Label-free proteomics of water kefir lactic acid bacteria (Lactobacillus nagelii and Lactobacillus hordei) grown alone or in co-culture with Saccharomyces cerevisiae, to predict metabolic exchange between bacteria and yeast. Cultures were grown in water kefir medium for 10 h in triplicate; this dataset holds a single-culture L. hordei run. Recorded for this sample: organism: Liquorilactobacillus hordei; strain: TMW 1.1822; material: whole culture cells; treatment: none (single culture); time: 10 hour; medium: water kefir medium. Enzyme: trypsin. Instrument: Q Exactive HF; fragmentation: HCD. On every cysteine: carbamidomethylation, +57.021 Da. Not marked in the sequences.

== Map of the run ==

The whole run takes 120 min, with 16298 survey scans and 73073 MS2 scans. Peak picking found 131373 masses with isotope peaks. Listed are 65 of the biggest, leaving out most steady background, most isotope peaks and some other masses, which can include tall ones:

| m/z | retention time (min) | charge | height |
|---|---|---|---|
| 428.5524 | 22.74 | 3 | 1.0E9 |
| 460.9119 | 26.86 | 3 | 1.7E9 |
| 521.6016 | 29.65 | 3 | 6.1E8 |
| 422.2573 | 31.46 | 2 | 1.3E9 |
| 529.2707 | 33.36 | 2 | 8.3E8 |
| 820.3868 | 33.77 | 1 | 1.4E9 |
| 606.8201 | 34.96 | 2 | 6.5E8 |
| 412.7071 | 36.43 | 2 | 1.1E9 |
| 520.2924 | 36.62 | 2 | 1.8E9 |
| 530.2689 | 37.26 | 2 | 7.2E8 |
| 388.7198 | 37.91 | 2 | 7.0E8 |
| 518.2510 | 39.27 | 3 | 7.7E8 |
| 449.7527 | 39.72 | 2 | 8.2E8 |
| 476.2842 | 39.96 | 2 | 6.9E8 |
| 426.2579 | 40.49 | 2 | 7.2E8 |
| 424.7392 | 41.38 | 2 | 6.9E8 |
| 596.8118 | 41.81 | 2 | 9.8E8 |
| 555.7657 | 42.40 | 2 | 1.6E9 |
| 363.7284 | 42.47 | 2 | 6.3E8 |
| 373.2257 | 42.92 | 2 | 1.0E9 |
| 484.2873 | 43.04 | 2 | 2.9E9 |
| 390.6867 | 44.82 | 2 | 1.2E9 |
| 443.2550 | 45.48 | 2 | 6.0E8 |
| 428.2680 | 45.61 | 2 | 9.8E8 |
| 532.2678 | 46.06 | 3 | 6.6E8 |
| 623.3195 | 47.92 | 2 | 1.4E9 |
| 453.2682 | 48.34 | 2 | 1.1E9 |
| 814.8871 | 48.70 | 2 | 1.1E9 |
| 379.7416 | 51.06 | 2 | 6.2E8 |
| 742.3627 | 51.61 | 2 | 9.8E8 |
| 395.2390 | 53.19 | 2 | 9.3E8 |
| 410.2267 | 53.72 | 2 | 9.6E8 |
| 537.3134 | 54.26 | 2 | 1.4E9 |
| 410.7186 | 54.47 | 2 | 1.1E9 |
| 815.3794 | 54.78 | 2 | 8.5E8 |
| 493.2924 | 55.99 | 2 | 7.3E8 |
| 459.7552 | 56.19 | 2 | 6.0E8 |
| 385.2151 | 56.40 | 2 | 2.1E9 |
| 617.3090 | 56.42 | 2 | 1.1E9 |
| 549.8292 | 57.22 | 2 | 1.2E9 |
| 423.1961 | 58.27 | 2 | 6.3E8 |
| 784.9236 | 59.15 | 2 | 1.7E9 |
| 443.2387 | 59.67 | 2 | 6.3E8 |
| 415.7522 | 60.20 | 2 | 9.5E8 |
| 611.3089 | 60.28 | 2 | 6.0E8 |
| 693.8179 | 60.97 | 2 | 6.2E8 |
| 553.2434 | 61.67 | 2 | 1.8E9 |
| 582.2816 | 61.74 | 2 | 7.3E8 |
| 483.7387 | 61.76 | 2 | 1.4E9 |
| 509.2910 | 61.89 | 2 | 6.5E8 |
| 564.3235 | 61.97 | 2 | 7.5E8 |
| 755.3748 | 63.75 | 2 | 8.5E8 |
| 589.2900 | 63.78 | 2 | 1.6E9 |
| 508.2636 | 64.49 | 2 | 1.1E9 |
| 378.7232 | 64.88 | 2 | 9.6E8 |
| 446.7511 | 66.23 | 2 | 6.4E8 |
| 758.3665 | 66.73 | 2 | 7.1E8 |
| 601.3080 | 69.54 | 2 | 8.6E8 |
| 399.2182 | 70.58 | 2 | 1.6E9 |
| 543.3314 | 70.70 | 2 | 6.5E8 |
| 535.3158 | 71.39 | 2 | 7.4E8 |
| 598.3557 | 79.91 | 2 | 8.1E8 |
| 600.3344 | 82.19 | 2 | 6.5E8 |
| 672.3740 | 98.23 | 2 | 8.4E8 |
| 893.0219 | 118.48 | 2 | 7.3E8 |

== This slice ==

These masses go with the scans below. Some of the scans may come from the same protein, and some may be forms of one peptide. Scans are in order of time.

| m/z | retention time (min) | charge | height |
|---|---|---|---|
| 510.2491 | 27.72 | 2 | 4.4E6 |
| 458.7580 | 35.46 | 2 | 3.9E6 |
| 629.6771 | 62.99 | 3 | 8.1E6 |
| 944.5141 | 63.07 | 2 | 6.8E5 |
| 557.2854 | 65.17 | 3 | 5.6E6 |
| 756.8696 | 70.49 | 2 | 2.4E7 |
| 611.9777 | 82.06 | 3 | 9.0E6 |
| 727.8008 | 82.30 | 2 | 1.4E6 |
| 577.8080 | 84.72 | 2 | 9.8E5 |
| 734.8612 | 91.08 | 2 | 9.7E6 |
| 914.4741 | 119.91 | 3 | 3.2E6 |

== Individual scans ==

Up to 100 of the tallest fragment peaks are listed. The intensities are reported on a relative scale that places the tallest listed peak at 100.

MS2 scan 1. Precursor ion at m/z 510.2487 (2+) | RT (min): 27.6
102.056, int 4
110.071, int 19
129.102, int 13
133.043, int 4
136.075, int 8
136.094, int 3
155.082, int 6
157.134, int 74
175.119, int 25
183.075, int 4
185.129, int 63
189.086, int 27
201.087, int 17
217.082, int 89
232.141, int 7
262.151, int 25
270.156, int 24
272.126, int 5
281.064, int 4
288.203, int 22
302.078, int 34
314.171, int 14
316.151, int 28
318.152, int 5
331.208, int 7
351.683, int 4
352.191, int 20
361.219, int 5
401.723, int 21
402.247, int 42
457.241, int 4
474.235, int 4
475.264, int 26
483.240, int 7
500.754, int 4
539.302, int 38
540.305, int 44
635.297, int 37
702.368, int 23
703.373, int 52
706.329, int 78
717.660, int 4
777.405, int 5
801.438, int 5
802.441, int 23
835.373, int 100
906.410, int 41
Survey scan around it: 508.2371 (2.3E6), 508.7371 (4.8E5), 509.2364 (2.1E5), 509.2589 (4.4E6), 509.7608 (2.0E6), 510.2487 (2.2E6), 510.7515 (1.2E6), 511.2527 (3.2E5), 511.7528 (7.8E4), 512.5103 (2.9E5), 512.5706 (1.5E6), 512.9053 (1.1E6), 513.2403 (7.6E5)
Peptide matches:
  LAEACNVSR: very high, 99%
Protein: Transcriptional regulator (BSQ49_11430, A0A3S6QRK6, Liquorilactobacillus hordei)
Peak identities:
ion	m/z
y(1) +R	175.119
y(2) +S	262.151
y(3) +V	361.219
y(4) +N	475.264
y(5) +C	635.297
y(5)^2	318.152
y(6) +A	706.329
y(7) +E	835.373
y(8) +A	906.410
b(2) +LA	185.129
b(3) +E	314.171
a(2)	157.134
internal AE-H2O	183.075
internal AE	201.087
internal AEA	272.126
imm. E	102.056
imm. C(cam)	133.043
Probably co-isolated: SEVYHAVGR, 2+, precursor 509.26. Ions: b(2) 217.082, y(2) 232.141, b(3) 316.151, y(3) 331.208, y(4) 402.247, y(5) 539.302, y(6) 702.368, y(7) 801.438

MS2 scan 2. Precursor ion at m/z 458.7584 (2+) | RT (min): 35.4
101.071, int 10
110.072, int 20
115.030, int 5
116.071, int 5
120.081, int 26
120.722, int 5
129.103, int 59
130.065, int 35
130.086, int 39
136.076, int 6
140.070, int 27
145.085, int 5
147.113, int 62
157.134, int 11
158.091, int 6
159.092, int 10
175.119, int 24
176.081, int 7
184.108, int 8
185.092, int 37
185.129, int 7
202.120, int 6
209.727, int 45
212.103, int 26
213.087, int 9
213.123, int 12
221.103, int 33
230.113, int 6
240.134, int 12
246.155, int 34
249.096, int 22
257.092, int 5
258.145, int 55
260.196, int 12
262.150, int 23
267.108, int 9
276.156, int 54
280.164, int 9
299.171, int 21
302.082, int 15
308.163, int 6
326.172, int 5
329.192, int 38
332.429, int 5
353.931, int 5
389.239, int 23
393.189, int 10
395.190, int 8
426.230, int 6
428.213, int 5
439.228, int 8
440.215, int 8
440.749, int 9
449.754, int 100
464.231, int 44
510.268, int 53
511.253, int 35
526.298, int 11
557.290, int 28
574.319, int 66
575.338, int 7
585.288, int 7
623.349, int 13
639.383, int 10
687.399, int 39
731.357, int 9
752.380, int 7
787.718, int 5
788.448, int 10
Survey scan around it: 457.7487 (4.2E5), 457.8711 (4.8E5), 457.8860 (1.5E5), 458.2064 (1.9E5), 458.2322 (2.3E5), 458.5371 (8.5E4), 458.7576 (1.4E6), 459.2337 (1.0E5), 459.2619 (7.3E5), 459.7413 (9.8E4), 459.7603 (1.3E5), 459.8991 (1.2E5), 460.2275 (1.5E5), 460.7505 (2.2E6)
Peptide matches:
  QTINAIEK: very high, 99%
Protein: Transcriptional regulator (BSQ49_11430, A0A3S6QRK6, Liquorilactobacillus hordei)
Peak identities:
ion	m/z
y(1) +K	147.113
y(2) +E	276.156
y(3) +I	389.239
y(5) +NA	574.319
y(6) +I	687.399
y(7) +T	788.448
b(2) +QT	230.113
y(1)-H2O	129.103
y(1)-NH3	130.086
y(2)-H2O	258.145
y(5)-NH3	557.290
b(2)-H2O	212.103
b(2)-NH3	213.087
b(3)-NH3	326.172
b(4)-H2O	439.228
b(4)-NH3	440.215
b(5)-H2O	510.268
b(5)-NH3	511.253
b(6)-H2O	623.349
a(1)	101.071
a(2)	202.120
precursor-H2O^2	449.754
internal AI-CO	157.134
internal AI	185.129
internal INA	299.171
internal NAIE	428.213

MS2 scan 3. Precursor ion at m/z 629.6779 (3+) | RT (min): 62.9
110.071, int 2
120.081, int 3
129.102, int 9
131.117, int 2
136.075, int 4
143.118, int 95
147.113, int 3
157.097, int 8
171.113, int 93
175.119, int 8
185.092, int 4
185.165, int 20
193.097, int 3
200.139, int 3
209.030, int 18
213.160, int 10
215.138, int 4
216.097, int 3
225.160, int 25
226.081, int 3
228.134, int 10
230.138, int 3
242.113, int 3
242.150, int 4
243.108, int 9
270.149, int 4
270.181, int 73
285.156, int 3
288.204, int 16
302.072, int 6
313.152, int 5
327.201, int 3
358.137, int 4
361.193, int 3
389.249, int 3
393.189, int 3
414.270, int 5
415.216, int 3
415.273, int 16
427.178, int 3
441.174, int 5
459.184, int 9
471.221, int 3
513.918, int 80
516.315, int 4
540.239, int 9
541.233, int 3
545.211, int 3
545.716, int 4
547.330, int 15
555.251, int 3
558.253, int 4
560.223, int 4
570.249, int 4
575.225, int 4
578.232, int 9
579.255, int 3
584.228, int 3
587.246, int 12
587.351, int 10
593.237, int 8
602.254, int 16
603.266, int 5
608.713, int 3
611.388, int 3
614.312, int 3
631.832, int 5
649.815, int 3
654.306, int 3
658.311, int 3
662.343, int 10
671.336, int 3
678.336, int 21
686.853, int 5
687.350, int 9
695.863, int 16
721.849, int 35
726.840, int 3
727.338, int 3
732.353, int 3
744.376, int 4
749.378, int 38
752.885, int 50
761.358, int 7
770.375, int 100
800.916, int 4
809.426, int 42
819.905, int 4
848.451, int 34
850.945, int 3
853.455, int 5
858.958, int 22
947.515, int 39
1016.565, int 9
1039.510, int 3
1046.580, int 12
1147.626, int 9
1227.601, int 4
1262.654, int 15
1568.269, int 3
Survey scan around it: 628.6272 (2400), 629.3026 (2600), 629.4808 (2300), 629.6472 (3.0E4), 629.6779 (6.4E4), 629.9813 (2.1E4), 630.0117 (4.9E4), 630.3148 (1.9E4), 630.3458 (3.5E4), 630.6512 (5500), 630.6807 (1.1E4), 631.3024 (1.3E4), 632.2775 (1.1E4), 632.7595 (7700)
Peptide matches:
  GLVLNQDTVVVSDSANKK: very high, 99%
Protein: Coproporphyrin III ferrochelatase (cpfC, A0A3Q8CEC4, Liquorilactobacillus hordei)
Peak identities:
ion	m/z
y(1) +K	147.113
y(3) +NK	389.249
y(6) +DSA	662.343
y(7) +S	749.378
y(8) +V	848.451
y(9) +V	947.515
y(10) +V	1046.580
y(11) +T	1147.626
y(12) +D	1262.654
y(12)^2	631.832
y(13)^2 +Q	695.863
y(14)^2 +N	752.885
y(15)^2 +L	809.426
y(16)^2 +V	858.958
b(2) +GL	171.113
b(3) +V	270.181
y(1)-H2O	129.102
y(7)-NH3	732.353
y(13)-H2O^2	686.853
y(13)-NH3^2	687.350
y(14)-NH3^2	744.376
y(15)-NH3^2	800.916
a(2)	143.118
internal LV-CO	185.165
internal LN-CO	200.139
internal LV	213.160
internal LN	228.134
internal NQ	243.108
internal VLN	327.201
internal NQD	358.137
internal DTVV	415.216
internal NQDT	459.184
internal LNQD	471.221

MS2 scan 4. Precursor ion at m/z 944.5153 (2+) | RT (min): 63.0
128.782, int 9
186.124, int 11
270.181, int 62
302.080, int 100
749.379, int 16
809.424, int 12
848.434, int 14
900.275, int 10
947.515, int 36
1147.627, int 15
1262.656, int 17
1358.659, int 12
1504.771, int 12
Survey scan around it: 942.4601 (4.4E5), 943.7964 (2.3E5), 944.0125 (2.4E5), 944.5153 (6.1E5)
Peptide matches:
  GLVLNQDTVVVSDSANKK isolated at M+1: high, 90%
Protein: Coproporphyrin III ferrochelatase (cpfC, A0A3Q8CEC4, Liquorilactobacillus hordei)
Peak identities:
ion	m/z
y(7)	749.379
y(9) +VV	947.515
y(11) +TV	1147.627
y(12) +D	1262.656
y(14) +NQ	1504.771
y(15)^2 +L	809.424
b(3) +GLV	270.181

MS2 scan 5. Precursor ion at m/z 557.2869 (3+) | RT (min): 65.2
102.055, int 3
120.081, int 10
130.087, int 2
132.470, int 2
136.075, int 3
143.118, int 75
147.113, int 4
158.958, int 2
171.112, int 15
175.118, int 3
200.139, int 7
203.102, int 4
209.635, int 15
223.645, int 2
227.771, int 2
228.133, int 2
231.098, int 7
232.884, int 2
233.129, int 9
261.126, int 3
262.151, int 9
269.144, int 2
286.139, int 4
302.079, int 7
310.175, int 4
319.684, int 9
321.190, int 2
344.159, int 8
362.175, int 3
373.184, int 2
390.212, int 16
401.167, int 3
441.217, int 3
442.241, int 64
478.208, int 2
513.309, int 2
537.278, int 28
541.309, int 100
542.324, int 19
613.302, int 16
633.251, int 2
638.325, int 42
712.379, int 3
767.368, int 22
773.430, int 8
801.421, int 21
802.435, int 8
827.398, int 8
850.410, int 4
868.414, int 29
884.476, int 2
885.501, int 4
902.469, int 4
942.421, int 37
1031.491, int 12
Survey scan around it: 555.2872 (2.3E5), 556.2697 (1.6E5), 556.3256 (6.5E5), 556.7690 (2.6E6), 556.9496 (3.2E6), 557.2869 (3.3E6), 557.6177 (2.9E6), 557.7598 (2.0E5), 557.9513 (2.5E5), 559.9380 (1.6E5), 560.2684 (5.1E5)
Peptide matches:
  RLGDVPYTETFQSR isolated at M+1: very high, 99%
Protein: Coproporphyrin III ferrochelatase (cpfC, A0A3Q8CEC4, Liquorilactobacillus hordei)
Peak identities:
ion	m/z
y(1) +R	175.118
y(2) +S	262.151
y(3) +Q	390.212
y(4) +F	537.278
y(4)^2	269.144
y(5) +T	638.325
y(6) +E	767.368
y(7) +T	868.414
b(4)	442.241
b(5) +V	541.309
b(6)^2 +P	319.684
b(7) +Y	801.421
b(8) +T	902.469
y(3)-NH3	373.184
y(7)-H2O	850.410
a(7)	773.430
internal LG-CO	143.118
internal LG	171.112
internal TE-CO	203.102
internal TE	231.098
internal PY-CO	233.129
internal PY	261.126
internal LGD	286.139
imm. E	102.055
imm. F	120.081
imm. Y	136.075

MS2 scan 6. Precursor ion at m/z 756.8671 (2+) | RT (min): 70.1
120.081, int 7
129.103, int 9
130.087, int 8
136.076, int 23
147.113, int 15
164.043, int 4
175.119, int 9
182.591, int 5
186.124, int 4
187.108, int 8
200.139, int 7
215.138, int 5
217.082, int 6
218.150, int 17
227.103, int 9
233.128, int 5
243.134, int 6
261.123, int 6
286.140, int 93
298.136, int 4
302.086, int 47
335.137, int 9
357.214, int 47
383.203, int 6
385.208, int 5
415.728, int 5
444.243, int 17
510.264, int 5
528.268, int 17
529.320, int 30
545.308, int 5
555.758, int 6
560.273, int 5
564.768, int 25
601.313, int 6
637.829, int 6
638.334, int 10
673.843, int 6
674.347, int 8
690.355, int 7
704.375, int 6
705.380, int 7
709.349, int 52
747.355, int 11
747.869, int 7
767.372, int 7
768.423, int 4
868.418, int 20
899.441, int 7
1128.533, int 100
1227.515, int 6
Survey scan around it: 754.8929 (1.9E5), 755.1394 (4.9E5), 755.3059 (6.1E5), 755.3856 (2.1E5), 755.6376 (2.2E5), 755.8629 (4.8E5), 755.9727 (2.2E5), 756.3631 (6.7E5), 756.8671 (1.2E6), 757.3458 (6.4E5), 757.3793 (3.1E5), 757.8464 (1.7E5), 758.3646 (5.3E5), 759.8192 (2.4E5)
Peptide matches:
  LGDVPYTETFQSR: very high, 99%
Protein: Coproporphyrin III ferrochelatase (cpfC, A0A3Q8CEC4, Liquorilactobacillus hordei)
Peak identities:
ion	m/z
y(1) +R	175.119
y(5)	638.334
y(6) +E	767.372
y(7) +T	868.418
y(9) +PY	1128.533
y(9)^2	564.768
b(3) +LGD	286.140
b(4) +V	385.208
y(9)-H2O^2	555.758
a(4)	357.214
precursor-H2O^2	747.869
internal PY-CO	233.128
internal PY	261.123
imm. F	120.081
imm. Y	136.076

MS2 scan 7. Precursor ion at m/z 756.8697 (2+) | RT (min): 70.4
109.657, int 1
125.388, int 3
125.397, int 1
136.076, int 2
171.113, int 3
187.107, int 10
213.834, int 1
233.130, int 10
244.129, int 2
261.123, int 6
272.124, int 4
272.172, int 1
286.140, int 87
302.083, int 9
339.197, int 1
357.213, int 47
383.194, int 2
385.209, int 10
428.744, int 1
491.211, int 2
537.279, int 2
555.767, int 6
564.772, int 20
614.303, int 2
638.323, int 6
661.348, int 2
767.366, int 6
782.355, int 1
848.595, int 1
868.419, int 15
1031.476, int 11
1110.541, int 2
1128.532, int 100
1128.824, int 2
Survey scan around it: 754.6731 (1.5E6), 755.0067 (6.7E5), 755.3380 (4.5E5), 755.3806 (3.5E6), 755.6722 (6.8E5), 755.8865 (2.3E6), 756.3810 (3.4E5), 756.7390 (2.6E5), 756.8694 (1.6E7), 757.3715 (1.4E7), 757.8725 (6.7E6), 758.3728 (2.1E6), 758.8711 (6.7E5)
The same precursor as scan 6 and at about the same time. Shared peaks include scan 6's b(3), b(4), y(5), y(6), y(7), y(9) and y(9)^2.
Peptide matches:
  LGDVPYTETFQSR: very high, 99%
Protein: Coproporphyrin III ferrochelatase (cpfC, A0A3Q8CEC4, Liquorilactobacillus hordei)
Peak identities:
ion	m/z
y(4)	537.279
y(5) +T	638.323
y(6) +E	767.366
y(7) +T	868.419
y(8) +Y	1031.476
y(9) +P	1128.532
y(9)^2	564.772
y(10)^2 +V	614.303
b(2) +LG	171.113
b(3) +D	286.140
b(4) +V	385.209
y(9)-H2O^2	555.767
a(4)	357.213
internal PY-CO	233.130
internal PY	261.123
internal GDV	272.124
internal PYTE	491.211
imm. Y	136.076

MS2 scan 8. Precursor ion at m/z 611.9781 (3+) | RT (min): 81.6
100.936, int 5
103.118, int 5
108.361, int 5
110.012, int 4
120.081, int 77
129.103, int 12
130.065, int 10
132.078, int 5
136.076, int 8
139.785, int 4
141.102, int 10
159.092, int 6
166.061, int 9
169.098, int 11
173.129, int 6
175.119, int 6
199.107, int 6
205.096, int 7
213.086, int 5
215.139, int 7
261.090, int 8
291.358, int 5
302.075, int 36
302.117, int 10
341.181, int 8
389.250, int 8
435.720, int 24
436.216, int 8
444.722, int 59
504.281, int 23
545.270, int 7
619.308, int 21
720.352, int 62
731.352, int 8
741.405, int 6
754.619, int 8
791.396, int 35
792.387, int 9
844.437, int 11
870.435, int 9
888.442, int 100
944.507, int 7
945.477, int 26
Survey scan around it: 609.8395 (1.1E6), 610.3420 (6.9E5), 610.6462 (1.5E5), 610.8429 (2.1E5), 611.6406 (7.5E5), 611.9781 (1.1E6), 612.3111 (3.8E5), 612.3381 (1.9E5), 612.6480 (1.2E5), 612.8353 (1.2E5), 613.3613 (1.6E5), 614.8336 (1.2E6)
Peptide matches:
  FGPDKWLTPATDDTLR isolated at M+1: very high, 99%
Protein: Coproporphyrin III ferrochelatase (cpfC, A0A3Q8CEC4, Liquorilactobacillus hordei)
Peak identities:
ion	m/z
y(1) +R	175.119
y(3) +TL	389.250
y(4) +D	504.281
y(5) +D	619.308
y(6) +T	720.352
y(7) +A	791.396
y(8) +P	888.442
y(8)^2	444.722
b(2) +FG	205.096
b(5) +PDK	545.270
b(6) +W	731.352
b(7) +L	844.437
b(8) +T	945.477
y(8)-H2O	870.435
y(8)-H2O^2	435.720
y(8)-NH3^2	436.216
internal PA-CO	141.102
internal PA	169.098
internal TP	199.107
internal PD	213.086
internal LT	215.139
internal PDK	341.181
imm. F	120.081
imm. W	159.092

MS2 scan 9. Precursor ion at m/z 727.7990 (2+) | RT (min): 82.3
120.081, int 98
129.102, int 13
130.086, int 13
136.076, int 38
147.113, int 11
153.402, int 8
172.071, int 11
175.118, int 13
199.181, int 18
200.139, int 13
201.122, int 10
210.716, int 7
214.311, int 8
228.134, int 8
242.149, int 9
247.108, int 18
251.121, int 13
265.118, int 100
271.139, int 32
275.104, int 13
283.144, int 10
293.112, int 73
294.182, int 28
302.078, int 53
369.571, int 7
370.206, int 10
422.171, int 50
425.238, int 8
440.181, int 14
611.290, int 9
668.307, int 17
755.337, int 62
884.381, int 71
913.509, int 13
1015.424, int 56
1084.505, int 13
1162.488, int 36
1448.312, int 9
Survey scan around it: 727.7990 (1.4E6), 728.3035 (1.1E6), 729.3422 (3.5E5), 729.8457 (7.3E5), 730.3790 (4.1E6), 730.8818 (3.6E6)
Peptide matches:
  EYFMESGGMEFK: very high, 99%
Protein: Coproporphyrin III ferrochelatase (cpfC, A0A3Q8CEC4, Liquorilactobacillus hordei)
Peak identities:
ion	m/z
y(1) +K	147.113
y(2) +F	294.182
y(5) +GME	611.290
y(6) +G	668.307
y(7) +S	755.337
y(8) +E	884.381
y(9) +M	1015.424
y(10) +F	1162.488
b(2) +EY	293.112
b(3) +F	440.181
y(1)-H2O	129.102
y(1)-NH3	130.086
b(2)-H2O	275.104
b(3)-H2O	422.171
a(2)	265.118
imm. F	120.081
imm. Y	136.076

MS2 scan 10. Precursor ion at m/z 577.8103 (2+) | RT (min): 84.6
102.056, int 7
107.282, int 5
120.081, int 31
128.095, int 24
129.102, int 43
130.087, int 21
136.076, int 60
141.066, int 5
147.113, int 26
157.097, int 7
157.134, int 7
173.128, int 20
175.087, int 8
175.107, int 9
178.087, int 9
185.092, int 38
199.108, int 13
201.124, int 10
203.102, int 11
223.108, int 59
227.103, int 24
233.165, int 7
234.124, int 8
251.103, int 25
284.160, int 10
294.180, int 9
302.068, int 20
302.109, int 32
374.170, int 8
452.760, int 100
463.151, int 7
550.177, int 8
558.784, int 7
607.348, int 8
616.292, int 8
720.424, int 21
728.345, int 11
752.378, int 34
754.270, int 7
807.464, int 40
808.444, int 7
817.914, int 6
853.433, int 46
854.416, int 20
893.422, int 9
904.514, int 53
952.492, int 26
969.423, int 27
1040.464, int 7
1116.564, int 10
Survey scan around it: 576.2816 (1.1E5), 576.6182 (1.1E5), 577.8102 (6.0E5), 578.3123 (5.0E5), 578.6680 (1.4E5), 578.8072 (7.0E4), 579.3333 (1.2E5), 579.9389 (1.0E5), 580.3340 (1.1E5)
Peptide matches:
  YSPSLELAFK: very high, 99%
Protein: Transcriptional regulator (BSQ49_11430, A0A3S6QRK6, Liquorilactobacillus hordei)
Peak identities:
ion	m/z
y(1) +K	147.113
y(2) +F	294.180
y(5) +ELA	607.348
y(6) +L	720.424
y(7) +S	807.464
y(8) +P	904.514
y(8)^2	452.760
b(2) +YS	251.103
y(1)-H2O	129.102
y(1)-NH3	130.087
a(2)	223.108
internal SP-CO	157.097
internal SL-CO	173.128
internal SP	185.092
internal SL	201.124
imm. E	102.056
imm. F	120.081
imm. Y	136.076

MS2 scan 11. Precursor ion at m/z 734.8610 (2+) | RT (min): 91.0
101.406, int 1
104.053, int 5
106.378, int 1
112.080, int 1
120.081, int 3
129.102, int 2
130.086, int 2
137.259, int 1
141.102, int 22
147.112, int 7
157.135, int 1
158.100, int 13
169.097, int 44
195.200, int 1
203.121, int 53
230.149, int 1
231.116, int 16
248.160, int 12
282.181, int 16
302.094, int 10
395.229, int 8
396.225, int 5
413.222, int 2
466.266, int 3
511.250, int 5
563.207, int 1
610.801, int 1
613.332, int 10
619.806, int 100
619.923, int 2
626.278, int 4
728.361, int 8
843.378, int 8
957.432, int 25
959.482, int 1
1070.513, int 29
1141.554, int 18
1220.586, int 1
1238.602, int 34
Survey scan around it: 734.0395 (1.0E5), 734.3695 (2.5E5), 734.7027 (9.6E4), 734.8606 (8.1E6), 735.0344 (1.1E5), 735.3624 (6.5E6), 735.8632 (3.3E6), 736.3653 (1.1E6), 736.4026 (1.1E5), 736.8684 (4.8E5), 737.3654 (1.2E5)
Peptide matches:
  MVPALNDDFAFTK: very high, 99%
Protein: Coproporphyrin III ferrochelatase (cpfC, A0A3Q8CEC4, Liquorilactobacillus hordei)
Peak identities:
ion	m/z
y(1) +K	147.112
y(2) +T	248.160
y(3) +F	395.229
y(4) +A	466.266
y(5) +F	613.332
y(6) +D	728.361
y(8) +ND	957.432
y(9) +L	1070.513
y(10) +A	1141.554
y(11) +P	1238.602
y(11)^2	619.806
b(2) +MV	231.116
y(1)-H2O	129.102
y(1)-NH3	130.086
y(2)-H2O	230.149
y(11)-H2O	1220.586
y(11)-H2O^2	610.801
a(2)	203.121
internal PA-CO	141.102
internal PA	169.097
internal PAL	282.181
internal PALN	396.225
internal PALND	511.250
internal PALNDD	626.278
imm. M	104.053
imm. F	120.081

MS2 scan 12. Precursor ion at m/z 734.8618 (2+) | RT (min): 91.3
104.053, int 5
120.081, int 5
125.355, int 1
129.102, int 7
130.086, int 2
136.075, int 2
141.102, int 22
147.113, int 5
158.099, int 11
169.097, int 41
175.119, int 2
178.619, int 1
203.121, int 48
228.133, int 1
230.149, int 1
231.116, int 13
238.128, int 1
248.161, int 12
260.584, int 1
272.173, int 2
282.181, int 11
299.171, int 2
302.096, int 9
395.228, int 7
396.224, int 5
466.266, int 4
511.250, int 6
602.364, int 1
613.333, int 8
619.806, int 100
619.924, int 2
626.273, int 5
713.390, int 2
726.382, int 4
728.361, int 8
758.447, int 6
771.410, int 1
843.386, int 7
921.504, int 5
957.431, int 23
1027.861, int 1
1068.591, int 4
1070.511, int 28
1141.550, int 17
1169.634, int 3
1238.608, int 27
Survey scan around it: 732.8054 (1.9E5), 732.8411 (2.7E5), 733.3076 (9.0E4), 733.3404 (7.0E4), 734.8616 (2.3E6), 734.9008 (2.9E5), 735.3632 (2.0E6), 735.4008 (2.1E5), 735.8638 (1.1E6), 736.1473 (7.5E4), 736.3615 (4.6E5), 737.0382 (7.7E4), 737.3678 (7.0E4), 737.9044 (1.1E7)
The same precursor as scan 11 and at about the same time. The peaks in common include scan 11's y(4), y(5), y(6), y(8), y(9), y(10), y(11) and y(11)^2.
Peptide matches:
  MVPALNDDFAFTK: very high, 99%
Protein: Coproporphyrin III ferrochelatase (cpfC, A0A3Q8CEC4, Liquorilactobacillus hordei)
Peak identities:
ion	m/z
y(1) +K	147.113
y(2) +T	248.161
y(3) +F	395.228
y(4) +A	466.266
y(5) +F	613.333
y(6) +D	728.361
y(7) +D	843.386
y(8) +N	957.431
y(9) +L	1070.511
y(10) +A	1141.550
y(11) +P	1238.608
y(11)^2	619.806
b(2) +MV	231.116
y(1)-H2O	129.102
y(1)-NH3	130.086
y(2)-H2O	230.149
a(2)	203.121
internal PA-CO	141.102
internal PA	169.097
internal LN	228.133
internal PAL	282.181
internal ALN	299.171
internal PALN	396.224
internal PALND	511.250
imm. M	104.053
imm. F	120.081

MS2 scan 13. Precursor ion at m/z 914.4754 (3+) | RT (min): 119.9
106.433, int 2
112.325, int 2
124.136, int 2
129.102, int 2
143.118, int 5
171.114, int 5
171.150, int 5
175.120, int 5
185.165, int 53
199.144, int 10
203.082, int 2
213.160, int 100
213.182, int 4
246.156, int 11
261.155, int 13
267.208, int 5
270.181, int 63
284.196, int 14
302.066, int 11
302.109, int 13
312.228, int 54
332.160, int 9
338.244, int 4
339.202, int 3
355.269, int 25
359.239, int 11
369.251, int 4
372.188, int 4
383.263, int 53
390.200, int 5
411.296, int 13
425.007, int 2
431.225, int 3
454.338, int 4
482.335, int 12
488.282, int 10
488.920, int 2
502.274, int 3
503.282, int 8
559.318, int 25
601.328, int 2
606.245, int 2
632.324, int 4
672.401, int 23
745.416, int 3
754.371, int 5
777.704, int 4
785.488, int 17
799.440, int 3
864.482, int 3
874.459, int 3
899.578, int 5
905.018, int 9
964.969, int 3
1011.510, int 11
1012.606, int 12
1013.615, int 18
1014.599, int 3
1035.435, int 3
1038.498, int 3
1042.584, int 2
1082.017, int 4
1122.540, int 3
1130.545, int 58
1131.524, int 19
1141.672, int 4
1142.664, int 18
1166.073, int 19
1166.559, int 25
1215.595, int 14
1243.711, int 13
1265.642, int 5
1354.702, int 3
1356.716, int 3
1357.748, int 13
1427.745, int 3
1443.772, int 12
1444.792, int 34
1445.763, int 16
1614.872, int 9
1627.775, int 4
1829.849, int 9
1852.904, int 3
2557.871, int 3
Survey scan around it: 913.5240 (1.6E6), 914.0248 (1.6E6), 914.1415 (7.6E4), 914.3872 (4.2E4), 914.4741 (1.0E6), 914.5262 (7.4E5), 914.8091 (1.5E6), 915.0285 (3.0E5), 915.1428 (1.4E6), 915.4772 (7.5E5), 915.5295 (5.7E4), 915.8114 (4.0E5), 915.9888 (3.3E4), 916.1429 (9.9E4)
Peptide matches:
  VLVVAPSFVSDCLETLHELEIENK: very high, 99%
Protein: Coproporphyrin III ferrochelatase (cpfC, A0A3Q8CEC4, Liquorilactobacillus hordei)
Peak identities:
ion	m/z
y(2) +NK	261.155
y(3) +E	390.200
y(4) +I	503.282
y(5) +E	632.324
y(6) +L	745.416
y(7) +E	874.459
y(8) +H	1011.510
y(15)	1829.849
y(16)^2 +V	964.969
y(17)^2 +F	1038.498
y(18)^2 +S	1082.017
y(19)^2 +P	1130.545
y(20)^2 +A	1166.073
y(21)^2 +V	1215.595
b(2) +VL	213.160
b(3) +V	312.228
b(4) +V	411.296
b(5) +A	482.335
y(1)-H2O	129.102
y(3)-H2O	372.188
a(2)	185.165
a(5)	454.338
internal VVA	270.181
internal PSF	332.160
internal LVVA	383.263

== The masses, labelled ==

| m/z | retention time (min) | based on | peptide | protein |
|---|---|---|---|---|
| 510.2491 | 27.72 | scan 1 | LAEACNVSR | Transcriptional regulator (A0A3S6QRK6) |
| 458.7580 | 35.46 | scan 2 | QTINAIEK | Transcriptional regulator (A0A3S6QRK6) |
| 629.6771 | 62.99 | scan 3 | GLVLNQDTVVVSDSANKK | cpfC |
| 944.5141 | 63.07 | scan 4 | GLVLNQDTVVVSDSANKK isolated at M+1 | cpfC |
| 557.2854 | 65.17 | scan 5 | RLGDVPYTETFQSR isolated at M+1 | cpfC |
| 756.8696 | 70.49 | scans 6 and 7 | LGDVPYTETFQSR | cpfC |
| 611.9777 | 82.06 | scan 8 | FGPDKWLTPATDDTLR isolated at M+1 | cpfC |
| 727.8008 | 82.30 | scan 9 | EYFMESGGMEFK | cpfC |
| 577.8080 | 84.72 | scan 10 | YSPSLELAFK | Transcriptional regulator (A0A3S6QRK6) |
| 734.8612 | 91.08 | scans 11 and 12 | MVPALNDDFAFTK | cpfC |
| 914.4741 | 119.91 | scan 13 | VLVVAPSFVSDCLETLHELEIENK | cpfC |

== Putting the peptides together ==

- Scans 1, 2 and 10: 3 peptides of Transcriptional regulator (BSQ49_11430, A0A3S6QRK6, Liquorilactobacillus hordei). These scans cover residues 19-35 and 38-47 of its 64 residues.
- Scans 3, 4, 5, 6, 7, 8, 9, 11, 12 and 13: 7 peptides of Coproporphyrin III ferrochelatase (cpfC, A0A3Q8CEC4, Liquorilactobacillus hordei). These scans cover residues 218-247, 257-305 and 309-326 of its 329 residues.